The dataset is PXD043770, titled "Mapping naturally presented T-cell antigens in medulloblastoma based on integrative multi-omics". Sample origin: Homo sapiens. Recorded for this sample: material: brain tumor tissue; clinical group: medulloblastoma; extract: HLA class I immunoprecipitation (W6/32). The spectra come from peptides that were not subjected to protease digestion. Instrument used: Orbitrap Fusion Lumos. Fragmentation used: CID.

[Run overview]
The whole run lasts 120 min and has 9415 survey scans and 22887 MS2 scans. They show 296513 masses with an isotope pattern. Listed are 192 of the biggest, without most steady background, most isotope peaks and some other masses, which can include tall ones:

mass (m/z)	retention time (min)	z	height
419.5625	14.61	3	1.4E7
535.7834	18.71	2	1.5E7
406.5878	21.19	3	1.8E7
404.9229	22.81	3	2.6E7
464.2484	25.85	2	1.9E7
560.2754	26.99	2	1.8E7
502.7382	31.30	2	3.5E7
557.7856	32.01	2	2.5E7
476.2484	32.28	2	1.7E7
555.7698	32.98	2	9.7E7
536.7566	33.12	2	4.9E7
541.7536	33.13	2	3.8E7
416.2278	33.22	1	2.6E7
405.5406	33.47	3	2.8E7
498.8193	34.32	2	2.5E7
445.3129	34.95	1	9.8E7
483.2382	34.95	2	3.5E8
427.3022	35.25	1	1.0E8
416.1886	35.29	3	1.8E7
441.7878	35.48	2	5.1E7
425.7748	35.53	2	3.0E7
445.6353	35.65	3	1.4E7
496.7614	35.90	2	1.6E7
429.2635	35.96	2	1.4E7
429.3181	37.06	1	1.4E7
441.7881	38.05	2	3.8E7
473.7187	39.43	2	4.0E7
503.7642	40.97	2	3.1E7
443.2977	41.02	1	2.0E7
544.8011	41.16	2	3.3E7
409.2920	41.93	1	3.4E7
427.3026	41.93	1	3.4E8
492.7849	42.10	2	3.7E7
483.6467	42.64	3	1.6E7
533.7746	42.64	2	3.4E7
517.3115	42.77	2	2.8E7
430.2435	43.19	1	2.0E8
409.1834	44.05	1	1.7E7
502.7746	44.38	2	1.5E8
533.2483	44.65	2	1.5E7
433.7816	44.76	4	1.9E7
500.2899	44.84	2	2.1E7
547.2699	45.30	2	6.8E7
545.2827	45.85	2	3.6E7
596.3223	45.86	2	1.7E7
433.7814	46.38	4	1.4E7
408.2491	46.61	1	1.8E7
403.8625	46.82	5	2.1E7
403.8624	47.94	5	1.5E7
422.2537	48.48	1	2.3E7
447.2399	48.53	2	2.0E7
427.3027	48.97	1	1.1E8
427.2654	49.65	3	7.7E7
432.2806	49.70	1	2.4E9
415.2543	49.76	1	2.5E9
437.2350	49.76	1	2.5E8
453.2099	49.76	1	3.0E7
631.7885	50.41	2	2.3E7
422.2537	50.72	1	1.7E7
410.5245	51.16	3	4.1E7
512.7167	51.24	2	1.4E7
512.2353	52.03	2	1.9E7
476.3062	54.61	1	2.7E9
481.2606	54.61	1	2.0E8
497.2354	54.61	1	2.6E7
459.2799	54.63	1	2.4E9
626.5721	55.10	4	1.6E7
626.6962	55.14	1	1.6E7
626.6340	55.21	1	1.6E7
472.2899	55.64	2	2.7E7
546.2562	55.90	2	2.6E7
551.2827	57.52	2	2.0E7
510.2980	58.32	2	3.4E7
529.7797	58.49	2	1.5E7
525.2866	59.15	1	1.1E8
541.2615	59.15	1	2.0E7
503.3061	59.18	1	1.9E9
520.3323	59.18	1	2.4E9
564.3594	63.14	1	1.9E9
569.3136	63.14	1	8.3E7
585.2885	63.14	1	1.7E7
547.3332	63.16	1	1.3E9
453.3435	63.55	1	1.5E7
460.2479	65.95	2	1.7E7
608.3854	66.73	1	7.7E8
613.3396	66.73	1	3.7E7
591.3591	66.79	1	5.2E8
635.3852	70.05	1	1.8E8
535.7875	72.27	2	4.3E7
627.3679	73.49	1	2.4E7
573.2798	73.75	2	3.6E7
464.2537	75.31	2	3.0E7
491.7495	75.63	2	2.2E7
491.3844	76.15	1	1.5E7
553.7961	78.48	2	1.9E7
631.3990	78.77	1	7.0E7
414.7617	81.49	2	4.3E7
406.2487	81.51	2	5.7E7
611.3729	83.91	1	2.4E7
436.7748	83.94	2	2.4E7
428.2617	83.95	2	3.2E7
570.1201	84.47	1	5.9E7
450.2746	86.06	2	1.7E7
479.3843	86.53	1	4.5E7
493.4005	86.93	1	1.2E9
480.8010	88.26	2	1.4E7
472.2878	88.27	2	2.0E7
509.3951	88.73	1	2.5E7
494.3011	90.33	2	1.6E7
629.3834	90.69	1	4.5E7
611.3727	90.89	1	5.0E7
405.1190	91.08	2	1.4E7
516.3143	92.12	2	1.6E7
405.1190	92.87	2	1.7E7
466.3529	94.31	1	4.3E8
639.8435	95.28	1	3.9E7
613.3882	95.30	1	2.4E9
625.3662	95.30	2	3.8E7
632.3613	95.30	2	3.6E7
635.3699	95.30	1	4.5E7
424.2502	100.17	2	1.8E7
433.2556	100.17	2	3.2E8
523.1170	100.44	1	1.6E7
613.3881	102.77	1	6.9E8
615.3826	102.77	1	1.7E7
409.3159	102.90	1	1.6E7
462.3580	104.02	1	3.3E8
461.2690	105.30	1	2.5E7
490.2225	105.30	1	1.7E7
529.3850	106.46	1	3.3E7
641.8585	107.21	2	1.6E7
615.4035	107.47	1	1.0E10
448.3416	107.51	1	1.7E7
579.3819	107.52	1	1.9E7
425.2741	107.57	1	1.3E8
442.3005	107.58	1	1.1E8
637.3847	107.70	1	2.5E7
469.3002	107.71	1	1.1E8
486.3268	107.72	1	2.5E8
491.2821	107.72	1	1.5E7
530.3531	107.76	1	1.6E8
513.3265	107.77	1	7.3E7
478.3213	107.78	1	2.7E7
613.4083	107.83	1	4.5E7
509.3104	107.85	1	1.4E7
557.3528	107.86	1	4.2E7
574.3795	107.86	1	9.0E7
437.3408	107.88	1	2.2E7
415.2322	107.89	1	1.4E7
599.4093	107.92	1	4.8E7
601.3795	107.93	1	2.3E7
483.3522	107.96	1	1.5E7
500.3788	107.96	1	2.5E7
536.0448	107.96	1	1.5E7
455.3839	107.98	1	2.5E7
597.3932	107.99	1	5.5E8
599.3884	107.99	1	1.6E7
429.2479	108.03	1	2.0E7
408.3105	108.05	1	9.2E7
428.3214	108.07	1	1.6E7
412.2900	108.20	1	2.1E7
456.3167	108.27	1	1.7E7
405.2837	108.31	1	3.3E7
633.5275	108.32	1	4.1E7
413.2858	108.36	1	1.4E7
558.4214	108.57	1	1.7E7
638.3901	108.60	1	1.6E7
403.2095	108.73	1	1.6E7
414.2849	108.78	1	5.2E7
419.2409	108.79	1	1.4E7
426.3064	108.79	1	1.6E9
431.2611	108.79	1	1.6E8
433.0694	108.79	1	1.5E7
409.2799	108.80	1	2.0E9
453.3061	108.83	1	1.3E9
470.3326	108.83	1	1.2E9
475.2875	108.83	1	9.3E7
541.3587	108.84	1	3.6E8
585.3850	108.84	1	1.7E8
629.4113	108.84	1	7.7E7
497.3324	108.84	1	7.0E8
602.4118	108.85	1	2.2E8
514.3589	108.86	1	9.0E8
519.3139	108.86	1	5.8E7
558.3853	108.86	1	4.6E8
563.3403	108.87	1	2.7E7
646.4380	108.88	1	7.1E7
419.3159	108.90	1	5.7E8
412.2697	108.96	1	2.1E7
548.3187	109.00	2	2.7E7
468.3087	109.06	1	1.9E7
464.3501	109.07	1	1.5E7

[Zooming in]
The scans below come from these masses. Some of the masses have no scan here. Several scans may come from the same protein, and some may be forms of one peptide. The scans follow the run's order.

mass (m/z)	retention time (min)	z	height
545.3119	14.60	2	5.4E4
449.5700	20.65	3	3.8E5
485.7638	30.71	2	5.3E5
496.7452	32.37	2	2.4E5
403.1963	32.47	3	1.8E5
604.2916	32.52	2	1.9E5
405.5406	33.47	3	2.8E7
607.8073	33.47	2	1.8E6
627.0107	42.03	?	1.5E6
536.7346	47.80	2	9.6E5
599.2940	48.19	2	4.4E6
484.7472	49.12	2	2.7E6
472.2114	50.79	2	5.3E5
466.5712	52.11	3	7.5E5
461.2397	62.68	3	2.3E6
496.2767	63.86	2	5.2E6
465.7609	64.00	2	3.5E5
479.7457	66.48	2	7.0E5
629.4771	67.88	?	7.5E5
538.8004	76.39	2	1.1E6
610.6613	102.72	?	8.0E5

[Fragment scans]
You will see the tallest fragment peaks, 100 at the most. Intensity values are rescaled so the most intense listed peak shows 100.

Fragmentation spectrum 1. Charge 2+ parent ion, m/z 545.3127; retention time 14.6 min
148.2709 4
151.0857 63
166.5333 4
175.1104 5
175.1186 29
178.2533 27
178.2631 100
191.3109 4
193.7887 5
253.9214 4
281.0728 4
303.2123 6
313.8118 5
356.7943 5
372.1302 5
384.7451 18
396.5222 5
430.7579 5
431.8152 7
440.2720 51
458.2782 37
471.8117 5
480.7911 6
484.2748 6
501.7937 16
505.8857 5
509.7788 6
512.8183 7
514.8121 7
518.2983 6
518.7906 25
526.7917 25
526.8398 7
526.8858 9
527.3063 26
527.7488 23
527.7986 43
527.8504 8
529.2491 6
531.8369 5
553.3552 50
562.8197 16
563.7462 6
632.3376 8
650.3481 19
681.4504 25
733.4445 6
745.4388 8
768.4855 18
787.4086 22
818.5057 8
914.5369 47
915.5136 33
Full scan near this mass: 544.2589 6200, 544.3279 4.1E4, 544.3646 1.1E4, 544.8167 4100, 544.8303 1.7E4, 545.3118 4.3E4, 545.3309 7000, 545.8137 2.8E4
ID: SSFSKIHKR
Chance of being right: 0.99
Competing matches: n/a
From: Zinc finger protein 644 (ZNF644, Q9H582)
Peak identities:
175.12 → y1
303.21 → y2
384.75 → y6++
440.27 → y3
458.28 → y7++
501.79 → y8++
553.36 → y4
632.34 → b6-H2O
650.35 → b6
681.45 → y5
768.49 → y6
787.41 → b7

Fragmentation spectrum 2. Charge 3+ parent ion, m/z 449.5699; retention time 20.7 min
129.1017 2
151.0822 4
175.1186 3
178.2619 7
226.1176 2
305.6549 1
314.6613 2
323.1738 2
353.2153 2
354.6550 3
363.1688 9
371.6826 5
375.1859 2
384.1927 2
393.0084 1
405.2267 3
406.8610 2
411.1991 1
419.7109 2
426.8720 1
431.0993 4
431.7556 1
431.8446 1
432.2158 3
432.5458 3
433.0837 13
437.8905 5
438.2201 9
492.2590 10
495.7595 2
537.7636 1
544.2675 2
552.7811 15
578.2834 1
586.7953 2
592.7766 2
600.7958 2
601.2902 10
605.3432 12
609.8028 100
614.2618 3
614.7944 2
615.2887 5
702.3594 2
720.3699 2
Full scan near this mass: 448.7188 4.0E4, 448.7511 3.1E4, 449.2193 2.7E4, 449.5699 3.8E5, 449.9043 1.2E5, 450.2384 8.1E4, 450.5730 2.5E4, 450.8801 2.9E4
ID: KNNNRDLSMVR
Chance of being right: 0.99
Competing matches: n/a
From: Calcium load-activated calcium channel (TMCO1, Q9UM00)
Peak identities:
175.12 → y1
226.12 → b2-NH3
305.65 → b5-NH3++
363.17 → b6-NH3++
371.68 → b6++
405.23 → y3
419.71 → b7-NH3++
492.26 → y4
495.76 → y8++
544.27 → y9-NH3++
552.78 → y9++
578.28 → b10-NH3++
586.80 → b10++
600.80 → y10-H2O++
601.29 → y10-NH3++
605.34 → y5
609.80 → y10++
702.36 → y6-H2O
720.37 → y6

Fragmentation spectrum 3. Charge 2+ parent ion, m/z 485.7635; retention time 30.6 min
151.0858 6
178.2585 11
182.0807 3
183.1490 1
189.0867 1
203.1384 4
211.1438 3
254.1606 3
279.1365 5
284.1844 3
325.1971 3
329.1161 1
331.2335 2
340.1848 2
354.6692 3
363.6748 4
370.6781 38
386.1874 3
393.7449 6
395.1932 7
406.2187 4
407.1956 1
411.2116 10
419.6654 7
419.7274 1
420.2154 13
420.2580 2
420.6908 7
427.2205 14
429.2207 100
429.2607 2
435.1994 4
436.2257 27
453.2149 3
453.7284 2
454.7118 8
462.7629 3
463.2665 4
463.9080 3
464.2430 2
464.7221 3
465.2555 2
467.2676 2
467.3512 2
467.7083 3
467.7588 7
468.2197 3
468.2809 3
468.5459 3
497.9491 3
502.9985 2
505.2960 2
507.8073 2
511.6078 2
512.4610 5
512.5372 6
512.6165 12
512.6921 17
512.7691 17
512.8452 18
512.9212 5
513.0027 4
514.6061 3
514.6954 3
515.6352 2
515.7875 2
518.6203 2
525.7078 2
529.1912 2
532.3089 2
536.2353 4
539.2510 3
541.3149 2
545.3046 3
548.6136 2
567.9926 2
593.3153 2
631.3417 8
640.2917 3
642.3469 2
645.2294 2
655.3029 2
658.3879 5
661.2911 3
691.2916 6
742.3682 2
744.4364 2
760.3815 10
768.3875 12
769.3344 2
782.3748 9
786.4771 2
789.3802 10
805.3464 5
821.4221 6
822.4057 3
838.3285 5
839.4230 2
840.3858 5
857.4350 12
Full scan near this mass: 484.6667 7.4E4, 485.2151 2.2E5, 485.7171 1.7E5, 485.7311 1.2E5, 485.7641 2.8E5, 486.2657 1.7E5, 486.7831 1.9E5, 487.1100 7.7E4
ID: IPEGNEKAL
Chance of being right: 0.99
Competing matches: n/a
From: Cathepsin K (CTSK, P43235)
Peak identities:
183.15 → a2
203.14 → y2
211.14 → b2
331.23 → y3
340.18 → b3
411.21 → b8-H2O++
420.22 → b8++
429.22 → y8++
631.34 → y6
640.29 → b6
655.30 → internal PEGNEK
742.37 → y7-H2O
760.38 → y7
768.39 → b7
839.42 → b8
857.44 → y8
Another precursor seems to contribute: TSDKPLM(+15.99)Y/2 at m/z 485.73, with y1 182.08, b2 189.09, y2 329.12, y4 539.25, b6 642.35, y6 782.37, b7 789.38

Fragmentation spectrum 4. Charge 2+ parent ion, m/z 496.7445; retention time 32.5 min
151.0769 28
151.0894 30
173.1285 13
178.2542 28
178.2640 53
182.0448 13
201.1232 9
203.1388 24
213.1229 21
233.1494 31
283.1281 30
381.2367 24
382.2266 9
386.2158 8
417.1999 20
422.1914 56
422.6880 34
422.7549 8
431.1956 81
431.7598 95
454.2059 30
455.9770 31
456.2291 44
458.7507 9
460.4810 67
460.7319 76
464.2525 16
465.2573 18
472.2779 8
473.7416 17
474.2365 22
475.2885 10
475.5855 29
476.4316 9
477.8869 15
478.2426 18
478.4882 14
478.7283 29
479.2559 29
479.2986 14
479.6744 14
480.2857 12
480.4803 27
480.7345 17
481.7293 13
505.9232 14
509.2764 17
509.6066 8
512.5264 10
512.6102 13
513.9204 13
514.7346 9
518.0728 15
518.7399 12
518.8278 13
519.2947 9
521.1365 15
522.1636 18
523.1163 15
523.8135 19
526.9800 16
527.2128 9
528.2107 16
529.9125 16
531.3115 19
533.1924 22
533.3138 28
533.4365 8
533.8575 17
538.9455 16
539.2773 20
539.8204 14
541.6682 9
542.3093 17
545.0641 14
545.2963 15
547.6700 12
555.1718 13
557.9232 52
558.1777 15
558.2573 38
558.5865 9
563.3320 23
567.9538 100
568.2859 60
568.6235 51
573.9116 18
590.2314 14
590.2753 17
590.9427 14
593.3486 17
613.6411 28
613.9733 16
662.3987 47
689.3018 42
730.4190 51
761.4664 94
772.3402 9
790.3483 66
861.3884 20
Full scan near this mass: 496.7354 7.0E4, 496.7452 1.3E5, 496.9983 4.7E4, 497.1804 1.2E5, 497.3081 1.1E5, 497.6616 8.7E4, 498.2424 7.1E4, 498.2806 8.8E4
ID: DM(+15.99)GNRVTAL
Chance of being right: 0.99
Competing matches: n/a
From: Transmembrane emp24 domain-containing protein 3 (TMED3, Q9Y3Q3)
Peak identities:
203.14 → y2
422.19 → b8-H2O++
422.69 → b8-NH3++
431.20 → b8++
590.23 → b5
689.30 → b6
730.42 → y7
772.34 → b7-H2O
790.35 → b7
861.39 → b8

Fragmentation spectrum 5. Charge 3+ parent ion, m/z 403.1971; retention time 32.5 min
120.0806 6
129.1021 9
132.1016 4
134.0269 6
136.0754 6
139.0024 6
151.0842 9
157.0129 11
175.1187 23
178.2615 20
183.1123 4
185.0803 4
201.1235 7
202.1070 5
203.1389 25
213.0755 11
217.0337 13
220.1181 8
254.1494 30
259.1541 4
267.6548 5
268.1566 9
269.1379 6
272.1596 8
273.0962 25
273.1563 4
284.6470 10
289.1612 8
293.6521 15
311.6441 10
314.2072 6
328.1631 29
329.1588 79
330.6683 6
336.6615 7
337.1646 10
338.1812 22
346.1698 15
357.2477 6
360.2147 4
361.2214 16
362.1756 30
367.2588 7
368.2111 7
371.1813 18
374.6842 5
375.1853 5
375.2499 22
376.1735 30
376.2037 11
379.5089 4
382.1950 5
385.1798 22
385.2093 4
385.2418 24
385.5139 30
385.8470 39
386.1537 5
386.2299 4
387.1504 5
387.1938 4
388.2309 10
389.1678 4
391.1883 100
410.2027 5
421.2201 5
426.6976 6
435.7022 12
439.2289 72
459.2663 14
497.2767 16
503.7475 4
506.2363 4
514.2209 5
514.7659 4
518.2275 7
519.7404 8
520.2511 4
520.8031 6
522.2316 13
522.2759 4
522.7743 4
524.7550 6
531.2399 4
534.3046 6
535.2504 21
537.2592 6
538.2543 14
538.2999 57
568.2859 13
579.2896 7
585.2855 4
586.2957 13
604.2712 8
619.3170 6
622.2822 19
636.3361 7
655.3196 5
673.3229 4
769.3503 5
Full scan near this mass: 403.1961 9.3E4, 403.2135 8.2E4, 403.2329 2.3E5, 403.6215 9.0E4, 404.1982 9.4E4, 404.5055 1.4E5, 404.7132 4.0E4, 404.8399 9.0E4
ID: KQYDSFTYR
Chance of being right: 0.99
Competing matches: n/a
From: Transmembrane emp24 domain-containing protein 3 (TMED3, Q9Y3Q3)
Peak identities:
120.08 → b2-H2O++
136.08 → imm(Y)
175.12 → y1
220.12 → y3++
284.65 → y4-H2O++
293.65 → y4++
311.64 → b5++
328.16 → y5-H2O++
337.16 → y5++
338.18 → y2
376.17 → b6-H2O++
385.18 → b6++
421.22 → y3-H2O
426.70 → b7-H2O++
435.70 → b7++
439.23 → y3
518.23 → b4-NH3
531.24 → y8-H2O++
535.25 → b4
568.29 → y4-H2O
586.30 → y4
604.27 → b5-H2O
622.28 → b5
655.32 → y5-H2O
673.32 → y5
769.35 → b6

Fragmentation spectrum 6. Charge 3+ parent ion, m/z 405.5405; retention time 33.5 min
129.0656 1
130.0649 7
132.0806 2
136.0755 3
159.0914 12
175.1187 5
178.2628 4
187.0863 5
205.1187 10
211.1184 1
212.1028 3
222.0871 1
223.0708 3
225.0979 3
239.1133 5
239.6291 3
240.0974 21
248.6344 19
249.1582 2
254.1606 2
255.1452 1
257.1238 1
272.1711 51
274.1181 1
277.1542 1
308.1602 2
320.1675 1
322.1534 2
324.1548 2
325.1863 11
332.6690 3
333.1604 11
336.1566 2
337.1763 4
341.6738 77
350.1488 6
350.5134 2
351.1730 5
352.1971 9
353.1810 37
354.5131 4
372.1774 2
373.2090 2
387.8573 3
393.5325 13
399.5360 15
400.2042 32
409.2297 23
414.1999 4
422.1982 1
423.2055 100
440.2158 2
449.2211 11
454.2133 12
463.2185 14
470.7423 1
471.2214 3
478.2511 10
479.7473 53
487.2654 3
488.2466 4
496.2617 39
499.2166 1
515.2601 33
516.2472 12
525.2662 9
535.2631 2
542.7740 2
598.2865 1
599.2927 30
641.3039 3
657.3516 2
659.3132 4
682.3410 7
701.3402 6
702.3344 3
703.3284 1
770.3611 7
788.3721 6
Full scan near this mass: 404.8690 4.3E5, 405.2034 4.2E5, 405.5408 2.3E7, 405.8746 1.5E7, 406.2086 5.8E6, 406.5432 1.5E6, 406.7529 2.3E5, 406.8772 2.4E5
ID: QQLYWSHPR
Chance of being right: 0.99
Competing matches: n/a
From: Small ribosomal subunit protein uS14 (RPS29, P62273)
Peak identities:
136.08 → imm(Y)
159.09 → imm(W)
175.12 → y1
205.12 → y3++
225.10 → internal SH
239.11 → b2-H2O
239.63 → y4-H2O++
240.10 → b2-NH3
248.63 → y4++
249.16 → internal LY-CO
254.16 → y2-H2O
255.15 → y2-NH3
257.12 → b2
272.17 → y2
274.12 → internal WS
277.15 → internal LY
320.17 → y7+++
322.15 → internal YW-CO
332.67 → y5-H2O++
333.16 → y5-NH3++
341.67 → y5++
350.15 → internal YW
352.20 → b3-H2O
353.18 → b3-NH3
399.54 → parent-H2O+++
409.23 → y3
414.20 → y6-H2O++
423.21 → y6++
463.22 → b7-H2O++
470.74 → y7-H2O++
478.25 → y4-H2O
479.75 → y7++
496.26 → y4
515.26 → b4-H2O
516.25 → b4-NH3
535.26 → y8-NH3++
682.34 → y5
701.34 → b5-H2O
788.37 → b6-H2O

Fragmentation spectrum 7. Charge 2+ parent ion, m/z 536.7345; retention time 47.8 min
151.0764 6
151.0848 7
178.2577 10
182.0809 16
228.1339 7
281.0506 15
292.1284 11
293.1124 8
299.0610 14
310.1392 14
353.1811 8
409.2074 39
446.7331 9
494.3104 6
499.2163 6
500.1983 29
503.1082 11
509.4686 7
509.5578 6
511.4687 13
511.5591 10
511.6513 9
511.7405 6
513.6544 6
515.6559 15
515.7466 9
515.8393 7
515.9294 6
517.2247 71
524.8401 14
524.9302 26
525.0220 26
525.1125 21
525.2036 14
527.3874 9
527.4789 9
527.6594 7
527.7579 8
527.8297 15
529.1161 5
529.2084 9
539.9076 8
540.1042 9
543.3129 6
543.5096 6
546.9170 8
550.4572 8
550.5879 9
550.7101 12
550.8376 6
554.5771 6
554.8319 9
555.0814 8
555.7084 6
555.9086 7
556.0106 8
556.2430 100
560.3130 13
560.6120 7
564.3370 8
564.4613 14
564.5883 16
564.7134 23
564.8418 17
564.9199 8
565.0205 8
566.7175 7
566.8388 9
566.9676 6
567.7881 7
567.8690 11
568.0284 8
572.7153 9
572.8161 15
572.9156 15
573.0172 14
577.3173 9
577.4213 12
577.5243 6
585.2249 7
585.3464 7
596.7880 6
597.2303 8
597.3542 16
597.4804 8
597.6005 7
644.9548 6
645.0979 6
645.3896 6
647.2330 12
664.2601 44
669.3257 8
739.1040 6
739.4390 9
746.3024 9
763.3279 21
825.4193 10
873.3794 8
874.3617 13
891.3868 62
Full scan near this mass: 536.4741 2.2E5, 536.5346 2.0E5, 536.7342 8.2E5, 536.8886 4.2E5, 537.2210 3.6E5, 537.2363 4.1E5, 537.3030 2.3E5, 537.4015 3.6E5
ID: SSDNIM(+15.99)VQY
Chance of being right: 0.99
Competing matches: n/a
From: Coatomer subunit gamma-1 (COPG1, Q9Y678) (or a close relative)
Peak identities:
182.08 → y1
292.13 → y2-H2O
293.11 → y2-NH3
310.14 → y2
409.21 → y3
499.22 → b5-H2O
500.20 → b5-NH3
517.22 → b5
556.24 → y4
647.23 → b6-NH3
664.26 → b6
669.33 → y5
746.30 → b7-NH3
763.33 → b7
873.38 → b8-H2O
874.36 → b8-NH3
891.39 → b8

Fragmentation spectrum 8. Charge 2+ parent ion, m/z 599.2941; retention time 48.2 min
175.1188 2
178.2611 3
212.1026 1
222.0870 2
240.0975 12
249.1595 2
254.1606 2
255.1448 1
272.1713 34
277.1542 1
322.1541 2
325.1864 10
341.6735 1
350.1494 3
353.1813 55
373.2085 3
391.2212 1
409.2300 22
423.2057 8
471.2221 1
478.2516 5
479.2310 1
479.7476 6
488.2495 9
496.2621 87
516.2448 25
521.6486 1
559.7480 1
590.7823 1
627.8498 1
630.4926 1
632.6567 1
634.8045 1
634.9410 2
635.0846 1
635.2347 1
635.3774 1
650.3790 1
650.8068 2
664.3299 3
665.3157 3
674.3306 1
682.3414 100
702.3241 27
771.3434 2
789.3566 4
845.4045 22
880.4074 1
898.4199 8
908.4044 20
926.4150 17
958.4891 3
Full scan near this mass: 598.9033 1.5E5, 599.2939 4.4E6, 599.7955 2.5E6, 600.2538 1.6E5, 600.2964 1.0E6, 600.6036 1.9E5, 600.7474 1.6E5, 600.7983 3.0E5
Against scan 6, this peptide measures about 17.03 Da lighter. The peaks in common include scan 6's y1, y2, y3, y4, y5, y5++, y6++ and y7++. Shifted by that mass: that scan's b2 to 240.10.
ID: (-17.03)-QQLYWSHPR
Chance of being right: 0.99
Competing matches: n/a
From: Small ribosomal subunit protein uS14 (RPS29, P62273)
Peak identities:
175.12 → y1
212.10 → a2
222.09 → b2-H2O
240.10 → b2
249.16 → internal LY-CO
254.16 → y2-H2O
255.14 → y2-NH3
272.17 → y2
277.15 → internal LY
322.15 → internal YW-CO
325.19 → a3
341.67 → y5++
350.15 → internal YW
353.18 → b3
391.22 → y3-H2O
409.23 → y3
423.21 → y6++
478.25 → y4-H2O
479.23 → y4-NH3
479.75 → y7++
488.25 → a4
496.26 → y4
516.24 → b4
590.78 → parent-NH3++
664.33 → y5-H2O
665.32 → y5-NH3
674.33 → a5
682.34 → y5
702.32 → b5
771.34 → b6-H2O
789.36 → b6
845.40 → y6
898.42 → a7
908.40 → b7-H2O
926.42 → b7
958.49 → y7

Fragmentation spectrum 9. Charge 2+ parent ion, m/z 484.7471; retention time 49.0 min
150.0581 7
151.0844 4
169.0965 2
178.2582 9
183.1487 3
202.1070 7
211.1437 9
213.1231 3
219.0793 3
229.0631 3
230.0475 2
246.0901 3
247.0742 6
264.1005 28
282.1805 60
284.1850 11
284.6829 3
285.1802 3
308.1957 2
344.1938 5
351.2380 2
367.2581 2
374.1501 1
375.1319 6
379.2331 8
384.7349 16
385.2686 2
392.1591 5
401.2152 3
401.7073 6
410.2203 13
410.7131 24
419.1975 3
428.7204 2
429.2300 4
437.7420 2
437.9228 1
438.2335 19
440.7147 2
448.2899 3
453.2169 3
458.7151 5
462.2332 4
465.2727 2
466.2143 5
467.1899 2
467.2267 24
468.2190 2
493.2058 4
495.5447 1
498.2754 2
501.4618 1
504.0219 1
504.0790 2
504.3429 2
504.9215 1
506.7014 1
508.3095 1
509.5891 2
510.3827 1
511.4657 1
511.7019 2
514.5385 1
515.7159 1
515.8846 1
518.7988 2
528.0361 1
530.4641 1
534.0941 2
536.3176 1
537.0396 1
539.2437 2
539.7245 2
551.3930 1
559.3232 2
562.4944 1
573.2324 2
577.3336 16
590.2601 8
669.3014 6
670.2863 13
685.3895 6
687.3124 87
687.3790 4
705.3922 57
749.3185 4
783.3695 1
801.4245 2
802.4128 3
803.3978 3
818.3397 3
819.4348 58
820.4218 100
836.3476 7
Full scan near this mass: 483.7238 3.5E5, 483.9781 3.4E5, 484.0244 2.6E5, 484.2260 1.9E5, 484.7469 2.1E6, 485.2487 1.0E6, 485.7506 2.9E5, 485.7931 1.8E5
ID: LPAPPTQNM
Chance of being right: 0.98
Competing matches: n/a
From: Calcium-responsive transactivator (SS18L1, O75177) (or a close relative)
Peak identities:
150.06 → y1
169.10 → internal PA
183.15 → a2
211.14 → b2
246.09 → y2-H2O
247.07 → y2-NH3
264.10 → y2
282.18 → b3
351.24 → a4
374.15 → y3-H2O
375.13 → y3-NH3
379.23 → b4
392.16 → y3
493.21 → y4
559.32 → b6-H2O
573.23 → y5-NH3
577.33 → b6
590.26 → y5
669.30 → y6-H2O
670.29 → y6-NH3
687.31 → y6
687.38 → b7-H2O
705.39 → b7
801.42 → b8-H2O
802.41 → b8-NH3
819.43 → b8

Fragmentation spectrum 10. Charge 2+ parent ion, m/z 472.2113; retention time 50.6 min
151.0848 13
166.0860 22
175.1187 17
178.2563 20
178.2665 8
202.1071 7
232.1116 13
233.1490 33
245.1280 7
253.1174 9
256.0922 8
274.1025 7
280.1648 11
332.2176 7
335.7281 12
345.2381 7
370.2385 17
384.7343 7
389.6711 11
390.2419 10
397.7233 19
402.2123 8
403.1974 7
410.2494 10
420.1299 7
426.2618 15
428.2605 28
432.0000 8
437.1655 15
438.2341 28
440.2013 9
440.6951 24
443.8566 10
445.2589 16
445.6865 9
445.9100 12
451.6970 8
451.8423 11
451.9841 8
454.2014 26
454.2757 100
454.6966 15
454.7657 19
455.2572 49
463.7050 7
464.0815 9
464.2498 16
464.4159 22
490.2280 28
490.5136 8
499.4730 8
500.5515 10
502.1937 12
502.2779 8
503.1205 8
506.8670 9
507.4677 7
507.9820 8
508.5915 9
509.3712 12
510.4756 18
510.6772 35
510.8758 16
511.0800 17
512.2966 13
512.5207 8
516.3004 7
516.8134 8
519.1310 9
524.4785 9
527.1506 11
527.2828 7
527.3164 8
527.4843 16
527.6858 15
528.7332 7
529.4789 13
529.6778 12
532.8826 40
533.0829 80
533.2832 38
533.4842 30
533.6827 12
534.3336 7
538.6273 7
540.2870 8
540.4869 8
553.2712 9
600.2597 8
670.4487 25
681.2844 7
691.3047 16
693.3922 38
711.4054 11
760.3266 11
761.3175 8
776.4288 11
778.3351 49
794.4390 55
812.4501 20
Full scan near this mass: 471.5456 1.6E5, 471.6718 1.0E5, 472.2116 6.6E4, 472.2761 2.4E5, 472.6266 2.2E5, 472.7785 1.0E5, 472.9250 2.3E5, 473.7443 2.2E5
ID: FPSASSNSF
Chance of being right: 0.90
Competing matches: n/a
From: C3a anaphylatoxin chemotactic receptor (C3AR1, Q16581)
Peak identities:
166.09 → y1
245.13 → b2
253.12 → y2
403.20 → b4
437.17 → y4-NH3
490.23 → b5
681.28 → y7-H2O
691.30 → b7
760.33 → b8-H2O
778.34 → b8
Another precursor seems to contribute: EGSPIKVTL/2 at m/z 472.28, with y2 233.15, b3 274.10, y3 332.22, y6 670.45, b7 711.41, b8 812.45

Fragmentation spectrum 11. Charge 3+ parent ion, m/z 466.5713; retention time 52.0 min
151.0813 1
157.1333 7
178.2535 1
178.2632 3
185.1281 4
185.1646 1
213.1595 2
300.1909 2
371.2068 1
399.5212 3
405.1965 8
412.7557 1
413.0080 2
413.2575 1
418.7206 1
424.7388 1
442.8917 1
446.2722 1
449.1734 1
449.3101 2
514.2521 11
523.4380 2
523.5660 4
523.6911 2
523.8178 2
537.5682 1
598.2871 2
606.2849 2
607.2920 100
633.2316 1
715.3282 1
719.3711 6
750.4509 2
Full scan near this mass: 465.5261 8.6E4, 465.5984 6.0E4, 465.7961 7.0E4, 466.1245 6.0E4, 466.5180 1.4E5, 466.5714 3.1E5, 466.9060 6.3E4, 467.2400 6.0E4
ID: ALWDRYM(+15.99)GTLR
Chance of being right: 0.90
Competing matches: n/a
From: Acidic fibroblast growth factor intracellular-binding protein (FIBP, O43427)
Peak identities:
157.13 → a2
185.13 → b2
371.21 → b3
405.20 → y9+++
442.89 → y10+++
446.27 → y4
514.25 → y8++
598.29 → y9-H2O++
607.29 → y9++

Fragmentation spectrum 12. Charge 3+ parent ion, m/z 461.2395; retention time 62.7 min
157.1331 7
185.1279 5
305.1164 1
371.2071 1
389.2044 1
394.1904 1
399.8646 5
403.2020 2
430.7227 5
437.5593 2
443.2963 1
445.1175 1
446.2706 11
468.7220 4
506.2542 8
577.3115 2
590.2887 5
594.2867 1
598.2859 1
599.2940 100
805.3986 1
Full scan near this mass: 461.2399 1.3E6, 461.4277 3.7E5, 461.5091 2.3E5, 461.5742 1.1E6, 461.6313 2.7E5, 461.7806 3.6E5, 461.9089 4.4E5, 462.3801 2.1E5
Relative to scan 11, the neutral mass is about 16.00 Da lighter. The peaks in common include that scan's b2, b3 and y4. Moved by the same mass, divided by the ion's charge: that scan's y8++ to 506.25, y9++ to 599.29, y9+++ to 399.86, y10+++ to 437.56.
ID: ALWDRYMGTLR
Chance of being right: 0.90
Competing matches: n/a
From: Acidic fibroblast growth factor intracellular-binding protein (FIBP, O43427)
Peak identities:
157.13 → a2
185.13 → b2
371.21 → b3
399.86 → y9+++
403.20 → b6++
437.56 → y10+++
446.27 → y4
468.72 → b7++
506.25 → y8++
577.31 → y5
590.29 → y9-H2O++
599.29 → y9++
805.40 → b6

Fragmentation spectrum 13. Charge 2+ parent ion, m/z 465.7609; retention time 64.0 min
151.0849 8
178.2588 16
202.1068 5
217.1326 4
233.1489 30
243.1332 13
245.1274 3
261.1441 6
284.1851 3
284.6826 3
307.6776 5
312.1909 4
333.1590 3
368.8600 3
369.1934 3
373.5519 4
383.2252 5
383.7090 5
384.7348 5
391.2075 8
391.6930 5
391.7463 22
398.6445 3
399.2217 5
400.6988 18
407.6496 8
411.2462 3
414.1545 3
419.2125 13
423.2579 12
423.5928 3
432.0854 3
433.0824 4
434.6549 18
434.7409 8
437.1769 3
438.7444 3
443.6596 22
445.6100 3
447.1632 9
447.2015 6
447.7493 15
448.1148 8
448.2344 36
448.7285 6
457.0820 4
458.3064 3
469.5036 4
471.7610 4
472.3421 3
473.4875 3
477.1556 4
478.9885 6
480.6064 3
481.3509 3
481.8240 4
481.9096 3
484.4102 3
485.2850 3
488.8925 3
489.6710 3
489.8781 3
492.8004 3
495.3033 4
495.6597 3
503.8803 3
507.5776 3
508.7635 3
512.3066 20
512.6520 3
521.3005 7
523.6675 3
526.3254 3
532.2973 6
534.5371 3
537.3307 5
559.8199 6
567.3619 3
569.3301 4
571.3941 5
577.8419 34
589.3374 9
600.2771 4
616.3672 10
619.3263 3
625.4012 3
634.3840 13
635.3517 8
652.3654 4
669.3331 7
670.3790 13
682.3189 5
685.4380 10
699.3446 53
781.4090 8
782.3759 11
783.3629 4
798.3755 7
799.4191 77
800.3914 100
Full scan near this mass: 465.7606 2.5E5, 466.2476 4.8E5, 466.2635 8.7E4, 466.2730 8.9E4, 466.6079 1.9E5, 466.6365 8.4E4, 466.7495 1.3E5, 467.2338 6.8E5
ID: LPTSLGTEL
Chance of being right: 0.99
Competing matches: n/a
From: Soluble scavenger receptor cysteine-rich domain-containing protein SSC5D (SSC5D, A1L4H1)
Peak identities:
243.13 → y2-H2O
261.14 → y2
312.19 → b3
399.22 → b4
419.21 → y4
512.31 → b5
532.30 → y5
569.33 → b6
619.33 → y6
652.37 → b7-H2O
670.38 → b7
781.41 → b8-H2O
799.42 → b8

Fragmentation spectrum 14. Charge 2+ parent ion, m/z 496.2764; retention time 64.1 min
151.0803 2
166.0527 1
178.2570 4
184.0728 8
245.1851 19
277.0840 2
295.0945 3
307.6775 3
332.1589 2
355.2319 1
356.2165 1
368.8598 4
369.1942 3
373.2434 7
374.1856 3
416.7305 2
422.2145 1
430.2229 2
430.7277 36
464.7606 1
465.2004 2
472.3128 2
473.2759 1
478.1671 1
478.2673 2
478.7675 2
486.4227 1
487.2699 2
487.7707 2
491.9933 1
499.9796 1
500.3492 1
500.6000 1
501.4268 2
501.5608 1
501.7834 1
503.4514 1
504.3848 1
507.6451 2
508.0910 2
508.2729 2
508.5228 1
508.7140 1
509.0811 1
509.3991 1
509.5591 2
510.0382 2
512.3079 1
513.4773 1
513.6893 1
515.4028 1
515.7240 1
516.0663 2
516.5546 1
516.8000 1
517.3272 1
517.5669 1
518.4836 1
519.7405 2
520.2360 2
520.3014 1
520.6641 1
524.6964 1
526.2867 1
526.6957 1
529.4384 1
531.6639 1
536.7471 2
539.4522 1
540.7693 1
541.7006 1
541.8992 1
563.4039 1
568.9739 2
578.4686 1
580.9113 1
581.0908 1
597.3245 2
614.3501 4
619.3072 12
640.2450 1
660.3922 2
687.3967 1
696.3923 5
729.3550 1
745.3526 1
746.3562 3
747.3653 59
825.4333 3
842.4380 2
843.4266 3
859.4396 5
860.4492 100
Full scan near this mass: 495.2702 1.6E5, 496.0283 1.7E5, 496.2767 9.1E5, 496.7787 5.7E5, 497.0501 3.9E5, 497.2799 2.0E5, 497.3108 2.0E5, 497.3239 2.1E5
ID: YPASTVQIL
Chance of being right: 0.85
Competing matches: GYADIVQLL - 0.05; LGSDFVQLL - 0.05
The fragments do not clearly separate these candidates.
From: Nucleolar protein 56 (NOP56, O00567)
Peak identities for the first candidate:
245.19 → y2
332.16 → b3
355.23 → y3-H2O
356.22 → y3-NH3
373.24 → y3
472.31 → y4
487.27 → parent-H2O++
487.77 → parent-H2O++ M+1
520.24 → b5
619.31 → b6
660.39 → y6
729.36 → b7-H2O
747.37 → b7
842.44 → b8-H2O
843.43 → b8-NH3
860.45 → b8

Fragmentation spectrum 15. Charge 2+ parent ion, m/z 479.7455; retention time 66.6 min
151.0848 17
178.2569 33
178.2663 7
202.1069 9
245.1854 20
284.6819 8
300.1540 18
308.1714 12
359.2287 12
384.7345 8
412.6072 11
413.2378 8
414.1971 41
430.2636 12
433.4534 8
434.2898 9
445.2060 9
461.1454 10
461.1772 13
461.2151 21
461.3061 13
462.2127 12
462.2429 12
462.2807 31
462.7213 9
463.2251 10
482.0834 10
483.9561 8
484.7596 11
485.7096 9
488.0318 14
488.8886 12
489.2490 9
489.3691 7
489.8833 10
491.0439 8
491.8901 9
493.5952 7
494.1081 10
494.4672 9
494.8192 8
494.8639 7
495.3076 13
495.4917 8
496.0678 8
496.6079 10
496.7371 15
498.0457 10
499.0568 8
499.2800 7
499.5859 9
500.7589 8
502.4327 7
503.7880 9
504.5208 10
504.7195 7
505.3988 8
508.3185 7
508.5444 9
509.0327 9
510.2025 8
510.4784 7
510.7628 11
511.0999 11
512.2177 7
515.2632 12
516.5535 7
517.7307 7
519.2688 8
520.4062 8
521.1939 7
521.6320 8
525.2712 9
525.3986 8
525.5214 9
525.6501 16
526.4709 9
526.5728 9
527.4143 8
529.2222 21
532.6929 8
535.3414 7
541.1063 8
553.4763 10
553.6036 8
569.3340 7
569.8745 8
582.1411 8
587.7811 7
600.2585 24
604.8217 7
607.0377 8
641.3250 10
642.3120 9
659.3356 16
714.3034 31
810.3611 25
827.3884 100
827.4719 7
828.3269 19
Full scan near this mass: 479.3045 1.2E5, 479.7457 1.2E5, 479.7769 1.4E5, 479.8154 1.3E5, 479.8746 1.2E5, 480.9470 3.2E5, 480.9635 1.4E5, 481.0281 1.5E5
ID: DAINDANLL
Chance of being right: 0.99
Competing matches: n/a
From: Farnesyl pyrophosphate synthase (FDPS, P14324)
Peak identities:
245.19 → y2
300.15 → b3
359.23 → y3
413.24 → y4-NH3
414.20 → b4
430.26 → y4
529.22 → b5
600.26 → b6
641.33 → y6-H2O
642.31 → y6-NH3
659.34 → y6
714.30 → b7
810.36 → b8-NH3
827.39 → b8

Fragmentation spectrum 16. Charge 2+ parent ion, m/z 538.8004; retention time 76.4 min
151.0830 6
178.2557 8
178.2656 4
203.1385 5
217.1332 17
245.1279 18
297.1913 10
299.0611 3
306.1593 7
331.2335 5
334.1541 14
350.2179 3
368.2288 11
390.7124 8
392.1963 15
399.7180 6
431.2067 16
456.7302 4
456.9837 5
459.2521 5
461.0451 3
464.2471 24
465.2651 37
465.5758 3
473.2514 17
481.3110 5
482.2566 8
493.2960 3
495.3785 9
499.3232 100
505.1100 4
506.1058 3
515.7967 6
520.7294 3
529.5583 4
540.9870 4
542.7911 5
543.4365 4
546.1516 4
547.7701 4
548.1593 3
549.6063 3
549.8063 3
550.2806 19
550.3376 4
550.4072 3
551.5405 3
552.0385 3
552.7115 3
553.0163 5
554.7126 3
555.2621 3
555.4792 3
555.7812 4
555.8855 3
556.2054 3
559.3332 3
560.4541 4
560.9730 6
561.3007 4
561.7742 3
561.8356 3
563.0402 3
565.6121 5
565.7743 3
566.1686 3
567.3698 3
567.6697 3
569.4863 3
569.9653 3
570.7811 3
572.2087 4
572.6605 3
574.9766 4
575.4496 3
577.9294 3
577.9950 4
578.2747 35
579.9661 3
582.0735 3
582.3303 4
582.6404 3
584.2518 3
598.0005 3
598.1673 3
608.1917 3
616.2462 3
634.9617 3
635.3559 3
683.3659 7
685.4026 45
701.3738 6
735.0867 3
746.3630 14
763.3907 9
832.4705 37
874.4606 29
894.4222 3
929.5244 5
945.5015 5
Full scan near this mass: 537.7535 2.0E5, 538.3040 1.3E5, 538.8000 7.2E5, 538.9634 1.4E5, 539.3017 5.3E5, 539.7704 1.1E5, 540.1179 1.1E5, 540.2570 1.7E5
ID: FPFWPAKAL
Chance of being right: 0.99
Competing matches: n/a
From: MYND-type zinc finger-containing chromatin reader ZMYND8 (ZMYND8, Q9ULU4)
Peak identities:
203.14 → y2
217.13 → a2
245.13 → b2
297.19 → internal PAK
306.16 → internal FW-CO
331.23 → y3
334.15 → internal FW
368.23 → internal PAKA
392.20 → b3
431.21 → internal PFW
464.25 → b8-H2O++
465.27 → y8++
473.25 → b8++
499.32 → y5
550.28 → a4
578.27 → b4
685.40 → y6
746.36 → b6
832.47 → y7
874.46 → b7
929.52 → y8
945.50 → b8

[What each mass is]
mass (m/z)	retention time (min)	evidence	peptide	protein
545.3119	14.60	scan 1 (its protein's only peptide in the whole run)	SSFSKIHKR	ZNF644 (rests on one peptide)
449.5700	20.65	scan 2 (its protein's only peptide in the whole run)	KNNNRDLSMVR	TMCO1 (rests on one peptide)
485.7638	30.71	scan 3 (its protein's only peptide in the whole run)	IPEGNEKAL	CTSK (rests on one peptide)
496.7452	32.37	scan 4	DM(+15.99)GNRVTAL	TMED3
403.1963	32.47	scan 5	KQYDSFTYR	TMED3
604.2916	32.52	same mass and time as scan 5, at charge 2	KQYDSFTYR	TMED3
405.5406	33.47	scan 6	QQLYWSHPR	RPS29
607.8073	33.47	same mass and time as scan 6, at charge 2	QQLYWSHPR	RPS29
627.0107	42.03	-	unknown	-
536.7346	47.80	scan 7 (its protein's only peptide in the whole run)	SSDNIM(+15.99)VQY	COPG1 (or a close relative) (rests on one peptide)
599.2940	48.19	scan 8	(-17.03)-QQLYWSHPR	RPS29
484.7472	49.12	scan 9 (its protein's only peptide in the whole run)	LPAPPTQNM	SS18L1 (or a close relative) (rests on one peptide)
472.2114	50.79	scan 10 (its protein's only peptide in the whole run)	FPSASSNSF	C3AR1 (rests on one peptide)
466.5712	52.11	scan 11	ALWDRYM(+15.99)GTLR	FIBP
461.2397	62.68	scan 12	ALWDRYMGTLR	FIBP
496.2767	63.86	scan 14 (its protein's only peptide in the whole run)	YPASTVQIL	NOP56 (rests on one peptide)
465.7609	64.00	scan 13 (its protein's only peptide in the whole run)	LPTSLGTEL	SSC5D (rests on one peptide)
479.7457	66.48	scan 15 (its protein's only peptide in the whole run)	DAINDANLL	FDPS (rests on one peptide)
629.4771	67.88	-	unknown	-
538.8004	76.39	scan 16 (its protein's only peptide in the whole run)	FPFWPAKAL	ZMYND8 (rests on one peptide)
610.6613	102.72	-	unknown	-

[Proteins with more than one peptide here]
- Scans 4 and 5: 2 peptides of Transmembrane emp24 domain-containing protein 3 (TMED3, Q9Y3Q3). These scans cover residues 83-91 and 129-137 of its 217 residues.